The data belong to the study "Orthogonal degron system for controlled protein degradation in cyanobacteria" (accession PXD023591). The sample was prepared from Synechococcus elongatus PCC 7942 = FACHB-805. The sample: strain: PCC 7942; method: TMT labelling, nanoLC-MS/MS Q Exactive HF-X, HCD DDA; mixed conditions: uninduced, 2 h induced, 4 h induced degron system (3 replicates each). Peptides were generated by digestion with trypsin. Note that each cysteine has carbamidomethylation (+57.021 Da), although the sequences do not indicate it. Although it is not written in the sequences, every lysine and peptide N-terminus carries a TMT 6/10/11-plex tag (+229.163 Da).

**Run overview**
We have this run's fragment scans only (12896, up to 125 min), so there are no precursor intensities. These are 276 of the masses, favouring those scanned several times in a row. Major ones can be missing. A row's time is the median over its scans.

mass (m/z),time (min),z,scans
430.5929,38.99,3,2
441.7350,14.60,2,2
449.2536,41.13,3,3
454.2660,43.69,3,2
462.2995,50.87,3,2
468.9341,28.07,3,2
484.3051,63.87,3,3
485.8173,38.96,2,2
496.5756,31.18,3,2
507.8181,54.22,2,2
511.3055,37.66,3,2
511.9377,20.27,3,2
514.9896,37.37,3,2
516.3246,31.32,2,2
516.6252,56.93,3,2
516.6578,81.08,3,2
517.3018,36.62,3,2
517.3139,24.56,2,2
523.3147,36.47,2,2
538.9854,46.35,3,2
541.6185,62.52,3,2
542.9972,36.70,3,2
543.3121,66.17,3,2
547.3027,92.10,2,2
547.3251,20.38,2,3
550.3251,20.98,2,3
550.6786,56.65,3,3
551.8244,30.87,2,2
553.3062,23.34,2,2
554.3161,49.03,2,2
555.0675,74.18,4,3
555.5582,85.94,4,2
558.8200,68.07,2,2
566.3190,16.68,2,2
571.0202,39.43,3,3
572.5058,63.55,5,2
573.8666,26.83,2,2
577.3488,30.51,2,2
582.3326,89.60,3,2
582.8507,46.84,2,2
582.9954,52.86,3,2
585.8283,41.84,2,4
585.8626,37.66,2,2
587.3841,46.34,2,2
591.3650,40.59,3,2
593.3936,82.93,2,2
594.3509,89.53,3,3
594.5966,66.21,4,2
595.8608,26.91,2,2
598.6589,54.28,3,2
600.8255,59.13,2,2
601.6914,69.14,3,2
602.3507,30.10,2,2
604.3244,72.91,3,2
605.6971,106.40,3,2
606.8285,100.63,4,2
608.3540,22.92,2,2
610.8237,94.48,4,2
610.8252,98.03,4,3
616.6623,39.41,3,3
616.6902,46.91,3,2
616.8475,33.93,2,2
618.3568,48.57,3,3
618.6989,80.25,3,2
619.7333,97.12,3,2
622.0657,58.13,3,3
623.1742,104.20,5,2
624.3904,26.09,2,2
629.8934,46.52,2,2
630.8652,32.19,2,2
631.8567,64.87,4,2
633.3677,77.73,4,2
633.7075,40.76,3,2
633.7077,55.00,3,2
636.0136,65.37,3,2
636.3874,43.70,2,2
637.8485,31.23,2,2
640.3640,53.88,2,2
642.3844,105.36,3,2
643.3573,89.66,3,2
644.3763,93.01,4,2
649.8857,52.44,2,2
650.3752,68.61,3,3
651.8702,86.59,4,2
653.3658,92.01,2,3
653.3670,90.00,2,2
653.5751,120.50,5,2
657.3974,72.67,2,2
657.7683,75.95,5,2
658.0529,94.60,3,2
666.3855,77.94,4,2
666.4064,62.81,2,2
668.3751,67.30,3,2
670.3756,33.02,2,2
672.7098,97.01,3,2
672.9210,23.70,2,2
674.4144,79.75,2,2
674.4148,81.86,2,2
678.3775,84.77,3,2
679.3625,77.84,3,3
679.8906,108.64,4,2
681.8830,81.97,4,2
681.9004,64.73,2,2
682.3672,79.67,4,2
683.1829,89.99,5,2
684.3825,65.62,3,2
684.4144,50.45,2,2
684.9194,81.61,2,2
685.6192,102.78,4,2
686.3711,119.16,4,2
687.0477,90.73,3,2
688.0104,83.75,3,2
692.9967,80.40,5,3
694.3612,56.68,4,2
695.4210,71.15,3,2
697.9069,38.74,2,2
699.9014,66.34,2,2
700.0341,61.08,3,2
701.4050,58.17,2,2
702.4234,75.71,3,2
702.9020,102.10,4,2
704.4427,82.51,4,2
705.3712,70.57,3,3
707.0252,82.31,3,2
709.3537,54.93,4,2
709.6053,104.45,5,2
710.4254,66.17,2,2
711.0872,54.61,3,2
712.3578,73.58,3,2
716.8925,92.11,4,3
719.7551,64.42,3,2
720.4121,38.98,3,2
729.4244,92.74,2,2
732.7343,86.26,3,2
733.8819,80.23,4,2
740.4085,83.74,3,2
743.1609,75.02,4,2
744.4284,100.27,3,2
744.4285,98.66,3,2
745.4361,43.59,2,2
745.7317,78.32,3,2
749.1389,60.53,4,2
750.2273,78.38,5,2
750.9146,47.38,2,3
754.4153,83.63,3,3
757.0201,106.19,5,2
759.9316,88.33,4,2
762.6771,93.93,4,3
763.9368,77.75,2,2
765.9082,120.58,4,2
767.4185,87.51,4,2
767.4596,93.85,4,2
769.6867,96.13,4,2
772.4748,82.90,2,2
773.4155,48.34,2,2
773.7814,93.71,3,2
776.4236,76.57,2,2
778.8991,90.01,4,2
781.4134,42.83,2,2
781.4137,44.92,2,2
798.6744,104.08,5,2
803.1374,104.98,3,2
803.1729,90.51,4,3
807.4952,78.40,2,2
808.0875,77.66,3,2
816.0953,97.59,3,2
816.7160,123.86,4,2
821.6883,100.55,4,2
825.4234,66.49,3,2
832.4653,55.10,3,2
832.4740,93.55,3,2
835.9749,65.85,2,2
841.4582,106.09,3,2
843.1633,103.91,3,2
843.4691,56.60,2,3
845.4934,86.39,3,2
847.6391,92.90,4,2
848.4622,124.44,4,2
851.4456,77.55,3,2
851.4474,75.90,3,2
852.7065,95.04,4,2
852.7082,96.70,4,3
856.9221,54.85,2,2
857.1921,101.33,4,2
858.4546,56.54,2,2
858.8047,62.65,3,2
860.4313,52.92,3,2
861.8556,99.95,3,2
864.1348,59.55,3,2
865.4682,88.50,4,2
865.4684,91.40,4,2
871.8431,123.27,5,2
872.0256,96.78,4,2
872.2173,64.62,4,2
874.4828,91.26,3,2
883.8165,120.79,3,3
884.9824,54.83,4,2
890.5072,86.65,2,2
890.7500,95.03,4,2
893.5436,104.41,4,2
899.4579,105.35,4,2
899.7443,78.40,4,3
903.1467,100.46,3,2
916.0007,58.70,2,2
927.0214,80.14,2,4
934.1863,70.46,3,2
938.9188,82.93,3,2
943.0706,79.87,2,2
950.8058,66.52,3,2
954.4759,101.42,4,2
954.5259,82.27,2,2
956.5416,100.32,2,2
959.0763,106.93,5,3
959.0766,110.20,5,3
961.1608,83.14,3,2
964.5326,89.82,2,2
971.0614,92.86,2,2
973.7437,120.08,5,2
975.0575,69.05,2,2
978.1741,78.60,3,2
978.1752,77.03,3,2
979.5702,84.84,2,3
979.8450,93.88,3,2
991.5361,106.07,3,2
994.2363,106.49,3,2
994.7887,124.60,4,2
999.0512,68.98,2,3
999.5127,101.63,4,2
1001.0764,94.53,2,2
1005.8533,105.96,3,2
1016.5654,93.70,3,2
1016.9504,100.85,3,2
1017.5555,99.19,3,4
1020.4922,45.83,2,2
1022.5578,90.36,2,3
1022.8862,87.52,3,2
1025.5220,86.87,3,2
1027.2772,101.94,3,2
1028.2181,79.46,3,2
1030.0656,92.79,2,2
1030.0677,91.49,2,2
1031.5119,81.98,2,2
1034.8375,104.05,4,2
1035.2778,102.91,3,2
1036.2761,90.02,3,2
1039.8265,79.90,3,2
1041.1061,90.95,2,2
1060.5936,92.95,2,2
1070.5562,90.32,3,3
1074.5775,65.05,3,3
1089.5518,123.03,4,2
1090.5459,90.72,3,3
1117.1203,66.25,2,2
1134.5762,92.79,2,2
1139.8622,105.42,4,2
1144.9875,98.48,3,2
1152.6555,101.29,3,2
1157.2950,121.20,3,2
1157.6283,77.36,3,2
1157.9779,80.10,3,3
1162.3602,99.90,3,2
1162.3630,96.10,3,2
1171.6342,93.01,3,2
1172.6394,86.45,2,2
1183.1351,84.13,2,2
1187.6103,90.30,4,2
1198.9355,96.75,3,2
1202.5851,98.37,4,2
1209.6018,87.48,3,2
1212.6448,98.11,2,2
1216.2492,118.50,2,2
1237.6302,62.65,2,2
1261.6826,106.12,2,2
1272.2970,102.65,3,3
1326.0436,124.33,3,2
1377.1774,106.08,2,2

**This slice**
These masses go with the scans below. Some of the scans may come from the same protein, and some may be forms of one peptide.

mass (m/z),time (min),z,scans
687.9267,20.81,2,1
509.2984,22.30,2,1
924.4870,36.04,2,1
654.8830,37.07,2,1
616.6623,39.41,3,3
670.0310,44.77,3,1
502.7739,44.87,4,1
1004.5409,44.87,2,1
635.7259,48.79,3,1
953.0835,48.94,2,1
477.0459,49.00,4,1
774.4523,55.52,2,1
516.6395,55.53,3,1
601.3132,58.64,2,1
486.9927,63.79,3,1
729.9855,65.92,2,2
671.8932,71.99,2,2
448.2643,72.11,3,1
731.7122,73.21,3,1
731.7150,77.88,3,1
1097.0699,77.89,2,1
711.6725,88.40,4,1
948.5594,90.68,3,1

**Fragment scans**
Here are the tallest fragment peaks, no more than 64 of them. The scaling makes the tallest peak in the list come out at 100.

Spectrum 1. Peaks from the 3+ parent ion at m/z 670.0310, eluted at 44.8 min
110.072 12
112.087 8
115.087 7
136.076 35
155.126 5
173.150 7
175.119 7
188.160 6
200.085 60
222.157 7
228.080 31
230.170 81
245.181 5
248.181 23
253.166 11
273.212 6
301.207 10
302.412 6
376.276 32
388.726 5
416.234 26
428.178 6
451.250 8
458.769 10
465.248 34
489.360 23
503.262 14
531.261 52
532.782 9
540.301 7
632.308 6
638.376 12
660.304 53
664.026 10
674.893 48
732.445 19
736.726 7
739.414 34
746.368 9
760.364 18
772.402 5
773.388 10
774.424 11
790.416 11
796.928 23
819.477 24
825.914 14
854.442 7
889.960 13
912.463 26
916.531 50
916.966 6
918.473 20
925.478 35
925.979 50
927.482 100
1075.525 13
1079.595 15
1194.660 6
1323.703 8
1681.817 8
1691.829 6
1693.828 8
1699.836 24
Peak annotations: 230.17 = cleaved tag, 660.30 = b4, 531.26 = b3, 916.53 = y7, 674.89 = y10++, 136.08 = immonium Y, 739.41 = y11++, 465.25 = b6++, 376.28 = y1, 912.46 = b6-NH3, 416.23 = b2, 819.48 = y6, 489.36 = y2, 796.93 = y12++, 732.45 = y5, 760.36 = b12++, 1079.60 = y8, 503.26 = a3, 1075.53 = b7-NH3, 773.39 = b5, 458.77 = y7++, 301.21 = b1, 664.03 = parent-H2O+++, 112.09 = immonium R-NH3, 854.44 = y13++, 540.30 = y8++, 632.31 = a4, 273.21 = a1, 428.18 = internal PSGGE, 245.18 = y2++
Putative peptide: ADDELRYPSGGELK (confidence 99%)
Protein: Allophycocyanin alpha-B chain (syc1273_d, P11390)

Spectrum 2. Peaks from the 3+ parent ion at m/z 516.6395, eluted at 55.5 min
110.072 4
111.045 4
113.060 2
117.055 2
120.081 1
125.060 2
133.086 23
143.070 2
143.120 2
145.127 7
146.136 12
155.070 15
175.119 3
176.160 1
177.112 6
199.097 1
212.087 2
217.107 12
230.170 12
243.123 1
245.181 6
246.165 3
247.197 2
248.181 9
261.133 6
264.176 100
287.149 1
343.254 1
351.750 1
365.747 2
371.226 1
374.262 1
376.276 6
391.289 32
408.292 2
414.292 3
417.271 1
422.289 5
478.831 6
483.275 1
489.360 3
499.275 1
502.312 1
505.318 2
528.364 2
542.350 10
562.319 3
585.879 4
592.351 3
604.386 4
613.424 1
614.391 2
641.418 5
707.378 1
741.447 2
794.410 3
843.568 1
Peak annotations: 230.17 = cleaved tag, 542.35 = b3, 376.28 = y1, 641.42 = b4, 414.29 = b2, 592.35 = y3, 794.41 = y5, 505.32 = y2, 613.42 = a4, 343.25 = b1, 707.38 = y4
Putative peptide: IAQVLSDSEK (confidence 90%)
Protein: Allophycocyanin alpha-B chain (syc1273_d, P11390)

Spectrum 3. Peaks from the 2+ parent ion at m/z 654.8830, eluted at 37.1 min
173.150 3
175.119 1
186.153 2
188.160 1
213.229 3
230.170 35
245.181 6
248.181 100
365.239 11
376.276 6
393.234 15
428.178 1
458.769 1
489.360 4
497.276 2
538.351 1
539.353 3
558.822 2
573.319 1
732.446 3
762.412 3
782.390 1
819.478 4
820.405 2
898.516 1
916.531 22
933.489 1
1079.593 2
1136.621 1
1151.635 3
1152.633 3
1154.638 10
Compared with scan 1, this peptide measures about 699.32 Da lighter. The peaks in common include scan 1's y1, y2, y5, y6, y7 and y7++.
Peak annotations: 230.17 = cleaved tag, 916.53 = y7, 393.23 = b1, 365.24 = a1, 376.28 = y1, 489.36 = y2, 819.48 = y6, 732.45 = y5, 820.41 = b6, 458.77 = y7++, 428.18 = internal PSGGE, 933.49 = b7, 898.52 = y7-H2O
Putative peptide: YPSGGELK (confidence 99%)
Protein: Allophycocyanin alpha-B chain (syc1273_d, P11390)

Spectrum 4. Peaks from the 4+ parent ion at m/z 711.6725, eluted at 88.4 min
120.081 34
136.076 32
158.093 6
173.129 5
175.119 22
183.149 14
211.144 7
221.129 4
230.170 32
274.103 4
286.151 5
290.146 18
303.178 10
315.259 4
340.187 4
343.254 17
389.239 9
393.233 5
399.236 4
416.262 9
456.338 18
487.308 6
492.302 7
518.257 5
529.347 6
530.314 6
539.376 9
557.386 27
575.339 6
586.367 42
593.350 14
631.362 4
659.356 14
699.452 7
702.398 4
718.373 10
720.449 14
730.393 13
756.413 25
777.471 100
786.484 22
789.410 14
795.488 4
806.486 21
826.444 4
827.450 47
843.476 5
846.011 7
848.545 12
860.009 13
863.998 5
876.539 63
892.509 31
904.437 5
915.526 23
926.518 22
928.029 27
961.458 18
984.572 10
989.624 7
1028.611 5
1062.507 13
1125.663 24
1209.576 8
Peak annotations: 777.47 = b5, 876.54 = b6, 586.37 = y6, 136.08 = immonium Y, 230.17 = cleaved tag, 892.51 = y15++, 557.39 = b3, 928.03 = y16++, 1125.66 = y11, 915.53 = y9, 786.48 = y8, 175.12 = y1, 806.49 = y13++, 456.34 = b2, 343.25 = b1, 720.45 = b4, 659.36 = internal GDKE, 183.15 = internal PI-CO, 860.01 = b12++, 848.55 = a6, 984.57 = y17++, 303.18 = y3, 539.38 = b3-H2O, 416.26 = y4, 699.45 = y7, 989.62 = b7, 211.14 = internal PI, 530.31 = internal GDK, 487.31 = internal KE, 529.35 = y5, 158.09 = y1-NH3, 286.15 = y3-NH3, 1028.61 = y10, 864.00 = y14++, 315.26 = a1, 340.19 = internal EPI, 795.49 = b11++, 399.24 = y4-NH3
Putative peptide: LITYGVLAGDKEPIESIGLLGAR (confidence 99%)
Protein: Allophycocyanin alpha-B chain (syc1273_d, P11390)
Probable co-eluting peptide: YVTYAVFTGDASILDDR, 3+, precursor 712.37. Ions: 290.15 = y2, 492.30 = b2, 518.26 = y4, 593.35 = b3, 718.37 = y6, 756.41 = b4, 789.41 = y7, 827.45 = b5, 904.44 = y8, 926.52 = b6, 961.46 = y9, 1062.51 = y10, 1209.58 = y11

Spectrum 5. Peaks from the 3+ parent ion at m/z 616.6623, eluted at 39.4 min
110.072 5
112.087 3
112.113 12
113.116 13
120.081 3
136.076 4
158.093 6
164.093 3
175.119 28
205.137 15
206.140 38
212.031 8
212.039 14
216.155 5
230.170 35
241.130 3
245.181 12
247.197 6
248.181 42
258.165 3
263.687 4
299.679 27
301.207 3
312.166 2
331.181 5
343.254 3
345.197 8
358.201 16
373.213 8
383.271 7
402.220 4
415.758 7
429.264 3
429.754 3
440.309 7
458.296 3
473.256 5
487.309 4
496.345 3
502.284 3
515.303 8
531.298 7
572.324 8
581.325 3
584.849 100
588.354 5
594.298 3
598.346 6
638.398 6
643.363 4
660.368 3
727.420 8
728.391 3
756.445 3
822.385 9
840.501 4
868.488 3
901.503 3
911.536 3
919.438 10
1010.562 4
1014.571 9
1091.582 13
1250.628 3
Peak annotations: 230.17 = cleaved tag, 175.12 = y1, 299.68 = b3++, 919.44 = y9, 822.39 = y8, 373.21 = b4++, 158.09 = y1-NH3, 598.35 = b3, 136.08 = immonium Y, 840.50 = b5-H2O, 594.30 = y5, 581.33 = b3-NH3, 911.54 = b6-H2O, 728.39 = b4-NH3, 112.09 = immonium R-NH3, 120.08 = immonium F, 1250.63 = y12, 429.75 = b5++
Putative peptide: RPDFIAPGGNAYGQR (confidence 99%)
Protein: Allophycocyanin alpha-B chain (syc1273_d, P11390)

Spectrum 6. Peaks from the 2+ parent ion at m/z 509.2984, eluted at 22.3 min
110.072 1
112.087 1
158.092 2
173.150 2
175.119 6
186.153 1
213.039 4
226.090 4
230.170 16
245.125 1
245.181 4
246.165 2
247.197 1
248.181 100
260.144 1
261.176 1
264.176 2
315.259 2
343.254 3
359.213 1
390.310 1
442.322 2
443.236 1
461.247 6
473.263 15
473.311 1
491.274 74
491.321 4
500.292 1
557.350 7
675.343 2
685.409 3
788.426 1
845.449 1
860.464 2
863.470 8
Peak annotations: 230.17 = cleaved tag, 557.35 = b3, 461.25 = y4, 175.12 = y1, 343.25 = b1, 685.41 = b4, 675.34 = y6, 158.09 = y1-NH3, 315.26 = a1, 442.32 = b2, 245.13 = y2-NH3, 500.29 = parent-H2O++, 112.09 = immonium R-NH3, 443.24 = y4-H2O
Putative peptide: IVDQASR (confidence 90%)
Protein: Allophycocyanin alpha-B chain (syc1273_d, P11390)

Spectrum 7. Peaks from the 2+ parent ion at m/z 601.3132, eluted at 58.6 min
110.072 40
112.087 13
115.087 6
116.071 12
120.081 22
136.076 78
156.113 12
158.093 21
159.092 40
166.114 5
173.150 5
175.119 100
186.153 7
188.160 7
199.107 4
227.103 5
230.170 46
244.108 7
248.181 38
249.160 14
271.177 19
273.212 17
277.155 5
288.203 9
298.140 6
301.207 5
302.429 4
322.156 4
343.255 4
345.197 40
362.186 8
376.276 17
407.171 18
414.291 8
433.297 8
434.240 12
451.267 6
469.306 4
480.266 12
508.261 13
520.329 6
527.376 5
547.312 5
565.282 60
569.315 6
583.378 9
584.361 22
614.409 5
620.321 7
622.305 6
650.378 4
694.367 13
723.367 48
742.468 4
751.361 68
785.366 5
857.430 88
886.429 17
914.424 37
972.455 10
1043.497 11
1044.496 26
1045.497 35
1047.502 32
Peak annotations: 175.12 = y1, 857.43 = y6, 136.08 = immonium Y, 751.36 = b4, 565.28 = b3, 723.37 = a4, 230.17 = cleaved tag, 345.20 = b1, 159.09 = immonium W, 914.42 = b5, 158.09 = y1-NH3, 271.18 = y2-NH3, 407.17 = internal YGW, 886.43 = a5, 249.16 = internal YL-CO, 112.09 = immonium R-NH3, 694.37 = y5, 508.26 = b2, 434.24 = y3-NH3, 480.27 = a2, 288.20 = y2, 244.11 = internal GW, 620.32 = y4-NH3, 451.27 = y3, 277.16 = internal YL
Putative peptide: DYGWYLR (confidence 99%)
Protein: Allophycocyanin alpha-B chain (syc1273_d, P11390)

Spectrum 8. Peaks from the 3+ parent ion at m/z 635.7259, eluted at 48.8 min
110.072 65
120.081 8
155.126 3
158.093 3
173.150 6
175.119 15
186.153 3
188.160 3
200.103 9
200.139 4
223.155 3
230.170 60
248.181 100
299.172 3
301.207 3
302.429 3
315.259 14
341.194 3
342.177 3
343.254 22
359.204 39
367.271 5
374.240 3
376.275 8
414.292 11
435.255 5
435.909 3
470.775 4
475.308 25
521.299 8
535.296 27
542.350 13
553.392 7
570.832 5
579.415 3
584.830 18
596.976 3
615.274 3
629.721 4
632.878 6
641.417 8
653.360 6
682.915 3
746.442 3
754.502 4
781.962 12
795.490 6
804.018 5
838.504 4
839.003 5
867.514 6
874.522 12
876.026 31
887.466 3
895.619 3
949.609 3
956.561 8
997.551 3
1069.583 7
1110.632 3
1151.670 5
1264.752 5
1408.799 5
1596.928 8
Compared with scan 2, the neutral mass is about 357.26 Da heavier. Recurring here: scan 2's b1, b2, b3, b4 and y1. Shifted by that mass: that scan's y3 to 949.61 (y4 here), y5 to 1151.67 (y6 here).
Peak annotations: 230.17 = cleaved tag, 475.31 = y4++, 343.25 = b1, 315.26 = a1, 542.35 = b3, 781.96 = y10++, 414.29 = b2, 956.56 = b7, 376.28 = y1, 641.42 = b4, 632.88 = y7++, 1151.67 = y6, 367.27 = y2++, 1264.75 = y7, 629.72 = parent-H2O+++, 754.50 = b5, 746.44 = y9++, 299.17 = internal AQV, 949.61 = y4
Putative peptide: IAQVLSDSEKK (confidence 99%)
Protein: Allophycocyanin alpha-B chain (syc1273_d, P11390)

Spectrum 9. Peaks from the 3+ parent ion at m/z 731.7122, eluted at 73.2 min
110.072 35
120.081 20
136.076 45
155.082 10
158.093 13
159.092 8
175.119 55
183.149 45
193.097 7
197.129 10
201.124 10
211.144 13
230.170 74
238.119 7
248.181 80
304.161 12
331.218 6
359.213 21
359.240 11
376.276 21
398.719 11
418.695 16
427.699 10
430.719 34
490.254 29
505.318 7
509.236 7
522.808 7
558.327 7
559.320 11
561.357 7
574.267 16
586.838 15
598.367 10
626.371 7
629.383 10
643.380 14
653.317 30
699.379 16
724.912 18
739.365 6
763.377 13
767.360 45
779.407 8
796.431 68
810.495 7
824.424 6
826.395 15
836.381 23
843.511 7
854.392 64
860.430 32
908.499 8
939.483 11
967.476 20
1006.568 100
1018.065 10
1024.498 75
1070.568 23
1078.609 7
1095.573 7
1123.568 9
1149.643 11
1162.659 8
Peak annotations: 1006.57 = y10-CH4SO, 1024.50 = b7, 230.17 = cleaved tag, 796.43 = y8-CH4SO, 854.39 = b5, 175.12 = y1, 136.08 = immonium Y, 767.36 = b4, 183.15 = internal PL-CO, 430.72 = y8++, 860.43 = y8, 653.32 = b3, 490.25 = b2, 836.38 = b5-H2O, 1070.57 = y10, 359.21 = b1, 967.48 = b6, 699.38 = y7-CH4SO, 826.40 = a5, 211.14 = internal PL, 158.09 = y1-NH3, 763.38 = y7, 359.24 = y3, 939.48 = a6, 398.72 = y8-CH4SO++, 559.32 = y5, 201.12 = internal SL, 155.08 = internal PG, 197.13 = internal VP, 1123.57 = b8, 1162.66 = y12-CH4SO, 1095.57 = a8, 331.22 = a1, 739.37 = a4
Putative peptide: EMYNSLGVPLPGM[Oxidation]AEAIR (confidence 99%)
Protein: Allophycocyanin alpha-B chain (syc1273_d, P11390)

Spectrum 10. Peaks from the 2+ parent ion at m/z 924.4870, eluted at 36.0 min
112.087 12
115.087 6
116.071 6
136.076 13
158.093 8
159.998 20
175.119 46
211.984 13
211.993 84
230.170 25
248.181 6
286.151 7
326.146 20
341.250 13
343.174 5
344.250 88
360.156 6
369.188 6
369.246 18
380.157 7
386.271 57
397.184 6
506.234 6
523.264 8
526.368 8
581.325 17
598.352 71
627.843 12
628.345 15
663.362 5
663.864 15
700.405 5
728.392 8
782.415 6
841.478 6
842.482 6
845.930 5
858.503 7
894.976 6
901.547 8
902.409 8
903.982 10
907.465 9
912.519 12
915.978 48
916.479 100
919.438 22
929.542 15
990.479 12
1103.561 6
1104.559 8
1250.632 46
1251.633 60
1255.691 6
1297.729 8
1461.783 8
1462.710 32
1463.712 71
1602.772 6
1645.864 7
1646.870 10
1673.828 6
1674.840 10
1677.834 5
The same neutral mass as scan 5, in a different charge state, but 3 min earlier. Recurring here: that scan's b3, y1, y9 and y12.
Peak annotations: 916.48 = parent-NH3++ iso1, 598.35 = b3, 1251.63 = y12 iso1, 386.27 = b1, 915.98 = parent-NH3++, 1250.63 = y12, 175.12 = y1, 1462.71 = y14, 230.17 = cleaved tag, 919.44 = y9, 326.15 = internal PGGN, 581.33 = b3-NH3, 929.54 = b6, 628.35 = b10++ iso1, 136.08 = immonium Y, 912.52 = b6-NH3, 627.84 = b10++, 990.48 = y10, 112.09 = immonium R-NH3, 728.39 = b4-NH3, 902.41 = y9-NH3, 1104.56 = y11 iso1, 901.55 = a6, 158.09 = y1-NH3, 523.26 = y4, 286.15 = y2-NH3, 858.50 = b5, 1103.56 = y11, 506.23 = y4-NH3, 397.18 = internal PGGNA, 360.16 = internal PDF, 841.48 = b5-NH3, 663.36 = b11++, 343.17 = y3-NH3
Putative peptide: RPDFIAPGGNAYGQR (confidence 99%)
Protein: Allophycocyanin alpha-B chain (syc1273_d, P11390)

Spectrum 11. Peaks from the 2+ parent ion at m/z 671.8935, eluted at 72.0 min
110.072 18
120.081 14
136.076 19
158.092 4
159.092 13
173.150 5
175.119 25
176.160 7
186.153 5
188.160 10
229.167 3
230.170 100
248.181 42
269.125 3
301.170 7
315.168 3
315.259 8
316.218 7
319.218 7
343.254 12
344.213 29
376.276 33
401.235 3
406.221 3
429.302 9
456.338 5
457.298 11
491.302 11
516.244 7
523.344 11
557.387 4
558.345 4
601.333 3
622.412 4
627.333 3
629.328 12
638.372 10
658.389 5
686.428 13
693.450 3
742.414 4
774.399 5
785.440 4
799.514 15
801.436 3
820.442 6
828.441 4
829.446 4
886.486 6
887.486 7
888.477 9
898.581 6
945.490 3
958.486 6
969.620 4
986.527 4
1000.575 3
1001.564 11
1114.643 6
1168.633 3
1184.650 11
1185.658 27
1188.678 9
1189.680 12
Peak annotations: 230.17 = cleaved tag, 376.28 = y1, 344.21 = b1, 120.08 = immonium F, 457.30 = b2, 523.34 = y2, 429.30 = a2, 316.22 = a1, 887.49 = y5 iso1, 886.49 = y5, 820.44 = b5, 558.35 = b3, 785.44 = y4
Putative peptide: NITDFFK (confidence 98%)
Protein: Allophycocyanin alpha-B chain (syc1273_d, P11390)

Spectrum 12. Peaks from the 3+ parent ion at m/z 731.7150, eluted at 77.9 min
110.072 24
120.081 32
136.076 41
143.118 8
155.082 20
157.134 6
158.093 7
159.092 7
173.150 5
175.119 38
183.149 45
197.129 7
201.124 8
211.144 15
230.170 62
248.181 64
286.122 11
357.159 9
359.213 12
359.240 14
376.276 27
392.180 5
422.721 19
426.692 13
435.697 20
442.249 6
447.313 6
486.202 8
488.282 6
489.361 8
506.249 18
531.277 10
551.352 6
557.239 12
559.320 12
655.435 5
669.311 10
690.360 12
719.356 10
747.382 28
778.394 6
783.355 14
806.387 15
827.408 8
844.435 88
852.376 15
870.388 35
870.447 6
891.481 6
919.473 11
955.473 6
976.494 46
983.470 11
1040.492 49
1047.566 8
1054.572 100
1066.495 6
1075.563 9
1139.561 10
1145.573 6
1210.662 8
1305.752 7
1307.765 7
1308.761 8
The same precursor as scan 9, but 5 min later. A modification may sit on another residue here, which would move the fragments between the two sites. Shared peaks include scan 9's b1, y1, y3 and y5.
Peak annotations: 1054.57 = y10, 844.44 = y8, 230.17 = cleaved tag, 1040.49 = b7, 976.49 = b7-CH4SO, 183.15 = internal PL-CO, 136.08 = immonium Y, 175.12 = y1, 870.39 = b5, 747.38 = y7, 155.08 = internal PG, 422.72 = y8++, 506.25 = b2, 806.39 = b5-CH4SO, 211.14 = internal PL, 852.38 = b5-H2O, 359.24 = y3, 783.36 = b4, 559.32 = y5, 557.24 = internal PGMAEA, 359.21 = b1, 690.36 = y6, 919.47 = b6-CH4SO, 286.12 = internal PGM, 983.47 = b6, 669.31 = b3, 1139.56 = b8, 719.36 = b4-CH4SO, 357.16 = internal PGMA, 1075.56 = b8-CH4SO, 201.12 = internal SL, 1210.66 = y12, 827.41 = y8-NH3, 486.20 = internal PGMAE, 158.09 = y1-NH3, 197.13 = internal VP, 442.25 = b2-CH4SO, 488.28 = y4, 955.47 = a6
Putative peptide: EM[Oxidation]YNSLGVPLPGMAEAIR (confidence 99%)
Protein: Allophycocyanin alpha-B chain (syc1273_d, P11390)

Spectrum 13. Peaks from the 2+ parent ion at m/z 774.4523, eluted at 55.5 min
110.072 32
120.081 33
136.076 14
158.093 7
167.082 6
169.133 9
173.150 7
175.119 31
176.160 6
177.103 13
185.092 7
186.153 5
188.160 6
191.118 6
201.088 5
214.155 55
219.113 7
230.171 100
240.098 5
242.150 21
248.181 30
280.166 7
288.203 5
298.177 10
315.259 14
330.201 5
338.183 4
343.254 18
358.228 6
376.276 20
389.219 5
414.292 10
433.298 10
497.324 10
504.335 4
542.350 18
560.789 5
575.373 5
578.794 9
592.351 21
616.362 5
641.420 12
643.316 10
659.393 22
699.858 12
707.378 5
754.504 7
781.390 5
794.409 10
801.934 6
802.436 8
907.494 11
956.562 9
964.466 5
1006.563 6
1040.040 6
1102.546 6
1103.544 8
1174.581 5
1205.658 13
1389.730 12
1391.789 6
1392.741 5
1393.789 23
The same neutral mass as scan 2, at another charge and at about the same time. Recurring here: scan 2's b1, b2, b3, b4, y1, y3, y4 and y5.
Peak annotations: 230.17 = cleaved tag, 592.35 = y3, 376.28 = y1, 542.35 = b3, 343.25 = b1, 315.26 = a1, 1205.66 = y9, 641.42 = b4, 907.49 = y6, 414.29 = b2, 794.41 = y5, 956.56 = b7, 754.50 = b5, 1006.56 = y7, 707.38 = y4
Putative peptide: IAQVLSDSEK (confidence 99%)
Protein: Allophycocyanin alpha-B chain (syc1273_d, P11390)

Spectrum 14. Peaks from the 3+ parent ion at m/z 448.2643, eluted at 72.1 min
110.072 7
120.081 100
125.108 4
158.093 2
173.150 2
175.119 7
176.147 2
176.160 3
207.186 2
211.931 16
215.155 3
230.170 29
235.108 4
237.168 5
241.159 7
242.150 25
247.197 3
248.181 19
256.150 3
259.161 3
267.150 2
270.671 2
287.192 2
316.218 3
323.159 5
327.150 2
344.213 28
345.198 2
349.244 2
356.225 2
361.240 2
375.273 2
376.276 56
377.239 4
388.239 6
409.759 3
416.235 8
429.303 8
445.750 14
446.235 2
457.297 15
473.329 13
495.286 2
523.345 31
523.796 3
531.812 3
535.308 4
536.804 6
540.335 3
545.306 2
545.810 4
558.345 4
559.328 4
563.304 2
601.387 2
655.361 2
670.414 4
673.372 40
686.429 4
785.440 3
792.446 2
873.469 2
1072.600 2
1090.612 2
Same neutral mass as scan 11, in a different charge state and at about the same time. The peaks in common include that scan's b1, b2, b3, y1, y2 and y4.
Peak annotations: 120.08 = immonium F, 376.28 = y1, 673.37 = b4, 523.35 = y2, 230.17 = cleaved tag, 344.21 = b1, 457.30 = b2, 429.30 = a2, 558.35 = b3, 670.41 = y3, 540.34 = b3-H2O, 785.44 = y4, 316.22 = a1, 655.36 = b4-H2O
Putative peptide: NITDFFK (confidence 99%)
Protein: Allophycocyanin alpha-B chain (syc1273_d, P11390)

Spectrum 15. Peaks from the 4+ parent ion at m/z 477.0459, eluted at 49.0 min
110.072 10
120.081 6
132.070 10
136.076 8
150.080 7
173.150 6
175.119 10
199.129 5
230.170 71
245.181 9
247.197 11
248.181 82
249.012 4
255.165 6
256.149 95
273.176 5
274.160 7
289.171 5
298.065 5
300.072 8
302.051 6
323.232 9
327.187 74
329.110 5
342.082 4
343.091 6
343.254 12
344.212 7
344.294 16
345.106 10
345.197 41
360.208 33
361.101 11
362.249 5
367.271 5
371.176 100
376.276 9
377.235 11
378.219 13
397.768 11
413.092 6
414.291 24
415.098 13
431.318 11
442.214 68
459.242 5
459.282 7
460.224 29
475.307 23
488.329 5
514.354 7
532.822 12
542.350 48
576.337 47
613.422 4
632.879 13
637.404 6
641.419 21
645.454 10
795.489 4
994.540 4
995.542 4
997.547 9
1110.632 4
Same neutral mass as scan 8, in a different charge state and at about the same time. The peaks in common include scan 8's b1, b2, b3, b4, y1, y2++, y4++ and y7++.
Peak annotations: 230.17 = cleaved tag, 542.35 = b3, 576.34 = y6++, 414.29 = b2, 475.31 = y4++, 641.42 = b4, 632.88 = y7++, 343.25 = b1, 532.82 = y5++, 245.18 = y2+++, 376.28 = y1, 514.35 = a3, 367.27 = y2++, 613.42 = a4
Putative peptide: IAQVLSDSEKK (confidence 99%)
Protein: Allophycocyanin alpha-B chain (syc1273_d, P11390)

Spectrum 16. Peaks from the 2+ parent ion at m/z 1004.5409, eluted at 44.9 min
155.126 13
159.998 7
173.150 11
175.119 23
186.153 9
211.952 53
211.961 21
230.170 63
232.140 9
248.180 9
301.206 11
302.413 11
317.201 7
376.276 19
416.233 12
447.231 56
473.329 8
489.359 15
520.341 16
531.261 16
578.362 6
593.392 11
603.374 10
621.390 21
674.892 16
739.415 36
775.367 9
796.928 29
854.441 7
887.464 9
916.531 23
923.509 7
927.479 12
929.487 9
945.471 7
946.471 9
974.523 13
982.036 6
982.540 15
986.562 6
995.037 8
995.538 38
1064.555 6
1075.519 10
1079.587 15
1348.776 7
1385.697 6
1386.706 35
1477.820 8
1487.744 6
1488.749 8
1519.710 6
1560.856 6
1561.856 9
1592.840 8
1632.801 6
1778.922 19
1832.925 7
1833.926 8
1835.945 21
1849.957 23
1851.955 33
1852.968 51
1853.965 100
Same neutral mass as scan 1, in a different charge state and at about the same time. Recurring here: that scan's y1, y2, y7, y8, y10++, y11++, y12++ and y13++.
Peak annotations: 230.17 = cleaved tag, 995.54 = parent-H2O++, 739.42 = y11++, 796.93 = y12++, 916.53 = y7, 376.28 = y1, 674.89 = y10++, 531.26 = b3, 489.36 = y2, 1079.59 = y8, 416.23 = b2, 301.21 = b1, 1075.52 = b7-NH3, 929.49 = b6, 1477.82 = y11, 1592.84 = y12, 1348.78 = y10, 854.44 = y13++, 1519.71 = b12, 1632.80 = b13
Putative peptide: ADDELRYPSGGELK (confidence 99%)
Protein: Allophycocyanin alpha-B chain (syc1273_d, P11390)

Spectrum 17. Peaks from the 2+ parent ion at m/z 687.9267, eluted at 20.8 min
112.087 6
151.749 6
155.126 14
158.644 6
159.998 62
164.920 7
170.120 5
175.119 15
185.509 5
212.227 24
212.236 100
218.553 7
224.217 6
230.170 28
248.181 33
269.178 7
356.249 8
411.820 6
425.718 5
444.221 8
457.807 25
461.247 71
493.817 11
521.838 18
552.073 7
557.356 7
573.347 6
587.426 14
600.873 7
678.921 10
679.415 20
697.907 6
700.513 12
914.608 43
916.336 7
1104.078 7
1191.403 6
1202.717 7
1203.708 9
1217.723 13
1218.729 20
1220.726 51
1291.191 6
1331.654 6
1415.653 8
Relative to scan 6, the neutral mass is about 357.26 Da heavier. The peaks in common include scan 6's y1 and y4. Shifted by that mass: that scan's b1 to 700.51 (b2 here), b3 to 914.61 (b4 here).
Peak annotations: 461.25 = y4, 914.61 = b4, 230.17 = cleaved tag, 457.81 = b4++, 679.42 = parent-NH3++, 521.84 = b5++, 175.12 = y1, 587.43 = b1, 700.51 = b2, 678.92 = parent-H2O++, 444.22 = y4-NH3, 557.36 = b6++, 600.87 = b7++, 112.09 = immonium R-NH3
Putative peptide: KIVDQASR (confidence 99%)
Protein: Allophycocyanin alpha-B chain (syc1273_d, P11390)

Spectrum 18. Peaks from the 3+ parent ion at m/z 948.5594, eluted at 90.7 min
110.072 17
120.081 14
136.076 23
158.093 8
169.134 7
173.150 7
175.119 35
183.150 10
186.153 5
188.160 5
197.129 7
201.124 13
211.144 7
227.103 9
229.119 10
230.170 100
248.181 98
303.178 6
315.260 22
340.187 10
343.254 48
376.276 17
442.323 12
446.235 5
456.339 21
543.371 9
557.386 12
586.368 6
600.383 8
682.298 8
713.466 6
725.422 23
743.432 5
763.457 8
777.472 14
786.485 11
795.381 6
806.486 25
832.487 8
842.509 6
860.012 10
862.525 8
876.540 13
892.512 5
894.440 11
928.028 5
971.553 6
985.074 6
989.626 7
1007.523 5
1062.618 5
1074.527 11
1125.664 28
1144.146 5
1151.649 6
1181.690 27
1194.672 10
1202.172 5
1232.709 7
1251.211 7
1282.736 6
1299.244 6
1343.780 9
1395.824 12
Same neutral mass as scan 4, at another charge, but 2 min later. The peaks in common include scan 4's y1, y3, y6, y8, y11, y13++, y15++ and y16++.
Peak annotations: 230.17 = cleaved tag, 343.25 = b1, 175.12 = y1, 1125.66 = y11, 806.49 = y13++, 136.08 = immonium Y, 315.26 = a1, 456.34 = b2, 777.47 = b5, 876.54 = b6, 557.39 = b3, 786.49 = y8, 1194.67 = y21++, 340.19 = internal EPI, 860.01 = b12++, 158.09 = y1-NH3, 1232.71 = b10, 1251.21 = y22++, 989.63 = b7, 586.37 = y6, 303.18 = y3, 928.03 = y16++, 1144.15 = y20++, 892.51 = y15++, 1062.62 = y19++
Putative peptide: LITYGVLAGDKEPIESIGLLGAR (confidence 99%)
Protein: Allophycocyanin alpha-B chain (syc1273_d, P11390)

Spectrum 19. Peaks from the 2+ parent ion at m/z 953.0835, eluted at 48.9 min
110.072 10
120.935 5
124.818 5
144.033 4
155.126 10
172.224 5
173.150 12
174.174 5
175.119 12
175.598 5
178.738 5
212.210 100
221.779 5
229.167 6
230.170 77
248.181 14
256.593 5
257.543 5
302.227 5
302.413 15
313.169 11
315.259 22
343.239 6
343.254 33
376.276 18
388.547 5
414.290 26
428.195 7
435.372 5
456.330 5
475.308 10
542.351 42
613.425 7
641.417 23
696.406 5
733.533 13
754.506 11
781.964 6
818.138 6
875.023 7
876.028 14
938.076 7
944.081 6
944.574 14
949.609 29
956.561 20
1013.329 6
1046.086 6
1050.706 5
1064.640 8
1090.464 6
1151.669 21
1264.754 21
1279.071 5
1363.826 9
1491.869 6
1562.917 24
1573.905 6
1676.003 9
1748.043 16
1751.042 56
Same neutral mass as scan 15, in a different charge state and at about the same time. The peaks in common include that scan's b1, b2, b3, b4 and y1.
Peak annotations: 230.17 = cleaved tag, 542.35 = b3, 343.25 = b1, 949.61 = y4, 414.29 = b2, 1562.92 = y10, 641.42 = b4, 315.26 = a1, 1151.67 = y6, 1264.75 = y7, 956.56 = b7, 376.28 = y1, 944.57 = parent-NH3++, 733.53 = y2, 754.51 = b5, 1363.83 = y8, 1064.64 = y5, 613.43 = a4, 944.08 = parent-H2O++, 781.96 = y10++, 1491.87 = y9
Putative peptide: IAQVLSDSEKK (confidence 99%)
Protein: Allophycocyanin alpha-B chain (syc1273_d, P11390)

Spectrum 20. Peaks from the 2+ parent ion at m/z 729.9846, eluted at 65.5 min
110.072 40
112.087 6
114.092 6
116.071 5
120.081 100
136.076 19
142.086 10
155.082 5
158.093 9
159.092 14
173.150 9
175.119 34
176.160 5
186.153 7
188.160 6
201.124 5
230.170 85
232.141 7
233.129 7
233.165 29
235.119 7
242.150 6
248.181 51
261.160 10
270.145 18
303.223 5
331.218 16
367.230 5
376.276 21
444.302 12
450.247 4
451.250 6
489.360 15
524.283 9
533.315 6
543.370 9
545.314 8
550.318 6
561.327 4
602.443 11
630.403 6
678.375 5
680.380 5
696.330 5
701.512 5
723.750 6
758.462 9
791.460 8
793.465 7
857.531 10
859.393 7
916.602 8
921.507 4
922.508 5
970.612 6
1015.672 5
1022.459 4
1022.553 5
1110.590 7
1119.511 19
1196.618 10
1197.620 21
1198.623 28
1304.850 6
Peak annotations: 230.17 = cleaved tag, 376.28 = y1, 331.22 = b1, 489.36 = y2, 444.30 = b2, 602.44 = y3, 857.53 = b6, 543.37 = b3, 758.46 = b5, 916.60 = y6, 630.40 = b4, 970.61 = b7, 1015.67 = y7, 303.22 = a1, 701.51 = y4
Putative peptide: TIVSQVILK (confidence 99%)
Protein: Allophycocyanin alpha-B chain (syc1273_d, P11390)

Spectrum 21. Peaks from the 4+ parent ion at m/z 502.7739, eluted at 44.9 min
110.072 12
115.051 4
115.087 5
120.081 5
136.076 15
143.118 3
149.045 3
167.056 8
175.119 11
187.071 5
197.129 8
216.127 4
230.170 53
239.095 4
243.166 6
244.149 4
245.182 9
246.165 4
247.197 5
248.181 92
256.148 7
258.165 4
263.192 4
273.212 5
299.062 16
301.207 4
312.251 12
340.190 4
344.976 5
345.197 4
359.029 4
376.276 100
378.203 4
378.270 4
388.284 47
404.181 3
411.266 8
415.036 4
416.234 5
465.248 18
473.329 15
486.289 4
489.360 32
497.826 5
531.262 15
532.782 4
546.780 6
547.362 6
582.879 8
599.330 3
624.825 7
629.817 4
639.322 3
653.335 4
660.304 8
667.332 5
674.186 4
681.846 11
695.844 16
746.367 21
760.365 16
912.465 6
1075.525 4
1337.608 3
Same neutral mass as scan 16, at another charge and at about the same time. Recurring here: scan 16's b1, b2, b3, y1 and y2.
Peak annotations: 376.28 = y1, 230.17 = cleaved tag, 489.36 = y2, 465.25 = b6++, 760.37 = b12++, 695.84 = b11++, 136.08 = immonium Y, 531.26 = b3, 245.18 = y2++, 660.30 = b4, 546.78 = b7++, 912.47 = b6-NH3, 416.23 = b2, 667.33 = b10++, 273.21 = a1, 629.82 = b9-H2O++, 301.21 = b1, 1075.53 = b7-NH3
Putative peptide: ADDELRYPSGGELK (confidence 99%)
Protein: Allophycocyanin alpha-B chain (syc1273_d, P11390)

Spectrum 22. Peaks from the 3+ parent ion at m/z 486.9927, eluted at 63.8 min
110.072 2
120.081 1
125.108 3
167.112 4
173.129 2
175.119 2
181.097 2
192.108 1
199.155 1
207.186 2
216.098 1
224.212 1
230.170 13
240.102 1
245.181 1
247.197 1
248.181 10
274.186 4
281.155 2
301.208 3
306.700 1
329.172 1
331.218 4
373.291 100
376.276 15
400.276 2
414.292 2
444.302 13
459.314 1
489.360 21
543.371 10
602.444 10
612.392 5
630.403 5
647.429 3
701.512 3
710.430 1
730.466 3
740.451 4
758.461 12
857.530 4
The same neutral mass as scan 20, in a different charge state, but 2 min earlier. Shared peaks include that scan's b3, b4, b5, b6, y1, y2, y3 and y4.
Peak annotations: 489.36 = y2, 376.28 = y1, 230.17 = cleaved tag, 444.30 = b2, 758.46 = b5, 602.44 = y3, 543.37 = b3, 630.40 = b4, 612.39 = b4-H2O, 740.45 = b5-H2O, 331.22 = b1, 857.53 = b6, 730.47 = a5, 701.51 = y4, 245.18 = y2++
Putative peptide: TIVSQVILK (confidence 99%)
Protein: Allophycocyanin alpha-B chain (syc1273_d, P11390)

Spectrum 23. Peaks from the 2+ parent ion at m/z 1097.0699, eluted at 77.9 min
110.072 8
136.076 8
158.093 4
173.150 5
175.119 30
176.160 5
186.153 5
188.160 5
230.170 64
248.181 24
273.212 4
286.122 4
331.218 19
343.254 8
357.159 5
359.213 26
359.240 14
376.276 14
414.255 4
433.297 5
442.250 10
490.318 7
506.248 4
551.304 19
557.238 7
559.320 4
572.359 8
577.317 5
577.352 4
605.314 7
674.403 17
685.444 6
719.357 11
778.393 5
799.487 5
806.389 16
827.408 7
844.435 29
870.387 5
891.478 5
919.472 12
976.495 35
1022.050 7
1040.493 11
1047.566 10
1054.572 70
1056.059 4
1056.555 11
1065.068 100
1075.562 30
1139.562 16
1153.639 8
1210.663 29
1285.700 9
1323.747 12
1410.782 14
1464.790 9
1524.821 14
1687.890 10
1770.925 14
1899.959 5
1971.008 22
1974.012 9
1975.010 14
The same neutral mass as scan 12, in a different charge state and at about the same time. Shared peaks include scan 12's b7, b8, y1, y3, y5, y8, y10 and y12.
Peak annotations: 1065.07 = parent-CH4SO++, 1054.57 = y10, 230.17 = cleaved tag, 976.50 = b7-CH4SO, 175.12 = y1, 1075.56 = b8-CH4SO, 1210.66 = y12, 844.44 = y8, 359.21 = b1, 331.22 = a1, 806.39 = b5-CH4SO, 1139.56 = b8, 1524.82 = y15, 1770.93 = y17-CH4SO, 359.24 = y3, 1410.78 = y14, 919.47 = b6-CH4SO, 1323.75 = y13, 719.36 = b4-CH4SO, 1040.49 = b7, 442.25 = b2-CH4SO, 1687.89 = y16, 1285.70 = b10-CH4SO, 136.08 = immonium Y, 1153.64 = y11, 605.31 = b3-CH4SO, 557.24 = internal PGMAEA, 827.41 = y8-NH3, 870.39 = b5, 357.16 = internal PGMA, 158.09 = y1-NH3, 506.25 = b2, 559.32 = y5, 286.12 = internal PGM
Putative peptide: EM[Oxidation]YNSLGVPLPGMAEAIR (confidence 99%)
Protein: Allophycocyanin alpha-B chain (syc1273_d, P11390)

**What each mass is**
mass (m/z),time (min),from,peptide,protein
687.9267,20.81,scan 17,KIVDQASR,syc1273_d
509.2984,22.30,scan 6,IVDQASR,syc1273_d
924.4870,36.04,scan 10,RPDFIAPGGNAYGQR,syc1273_d
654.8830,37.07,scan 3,YPSGGELK,syc1273_d
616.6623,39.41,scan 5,RPDFIAPGGNAYGQR,syc1273_d
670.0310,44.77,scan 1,ADDELRYPSGGELK,syc1273_d
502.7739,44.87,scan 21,ADDELRYPSGGELK,syc1273_d
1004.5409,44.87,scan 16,ADDELRYPSGGELK,syc1273_d
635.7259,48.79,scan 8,IAQVLSDSEKK,syc1273_d
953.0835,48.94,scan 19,IAQVLSDSEKK,syc1273_d
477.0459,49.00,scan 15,IAQVLSDSEKK,syc1273_d
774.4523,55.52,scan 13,IAQVLSDSEK,syc1273_d
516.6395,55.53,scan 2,IAQVLSDSEK,syc1273_d
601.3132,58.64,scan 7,DYGWYLR,syc1273_d
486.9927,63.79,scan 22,TIVSQVILK,syc1273_d
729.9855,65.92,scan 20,TIVSQVILK,syc1273_d
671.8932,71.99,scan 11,NITDFFK,syc1273_d
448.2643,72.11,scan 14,NITDFFK,syc1273_d
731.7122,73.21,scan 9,EMYNSLGVPLPGM[Oxidation]AEAIR,syc1273_d
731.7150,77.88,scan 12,EM[Oxidation]YNSLGVPLPGMAEAIR,syc1273_d
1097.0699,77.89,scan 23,EM[Oxidation]YNSLGVPLPGMAEAIR,syc1273_d
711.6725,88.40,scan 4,LITYGVLAGDKEPIESIGLLGAR,syc1273_d
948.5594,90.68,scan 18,LITYGVLAGDKEPIESIGLLGAR,syc1273_d

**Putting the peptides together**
- Scans 1, 2, 3, 4, 5, 6, 7, 8, 9, 10, 11, 12, 13, 14, 15, 16, 17, 18, 19, 20, 21, 22 and 23: 12 peptides of Allophycocyanin alpha-B chain (syc1273_d, P11390). These scans cover residues 2-31, 39-56, 62-76 and 84-131 of its 163 residues.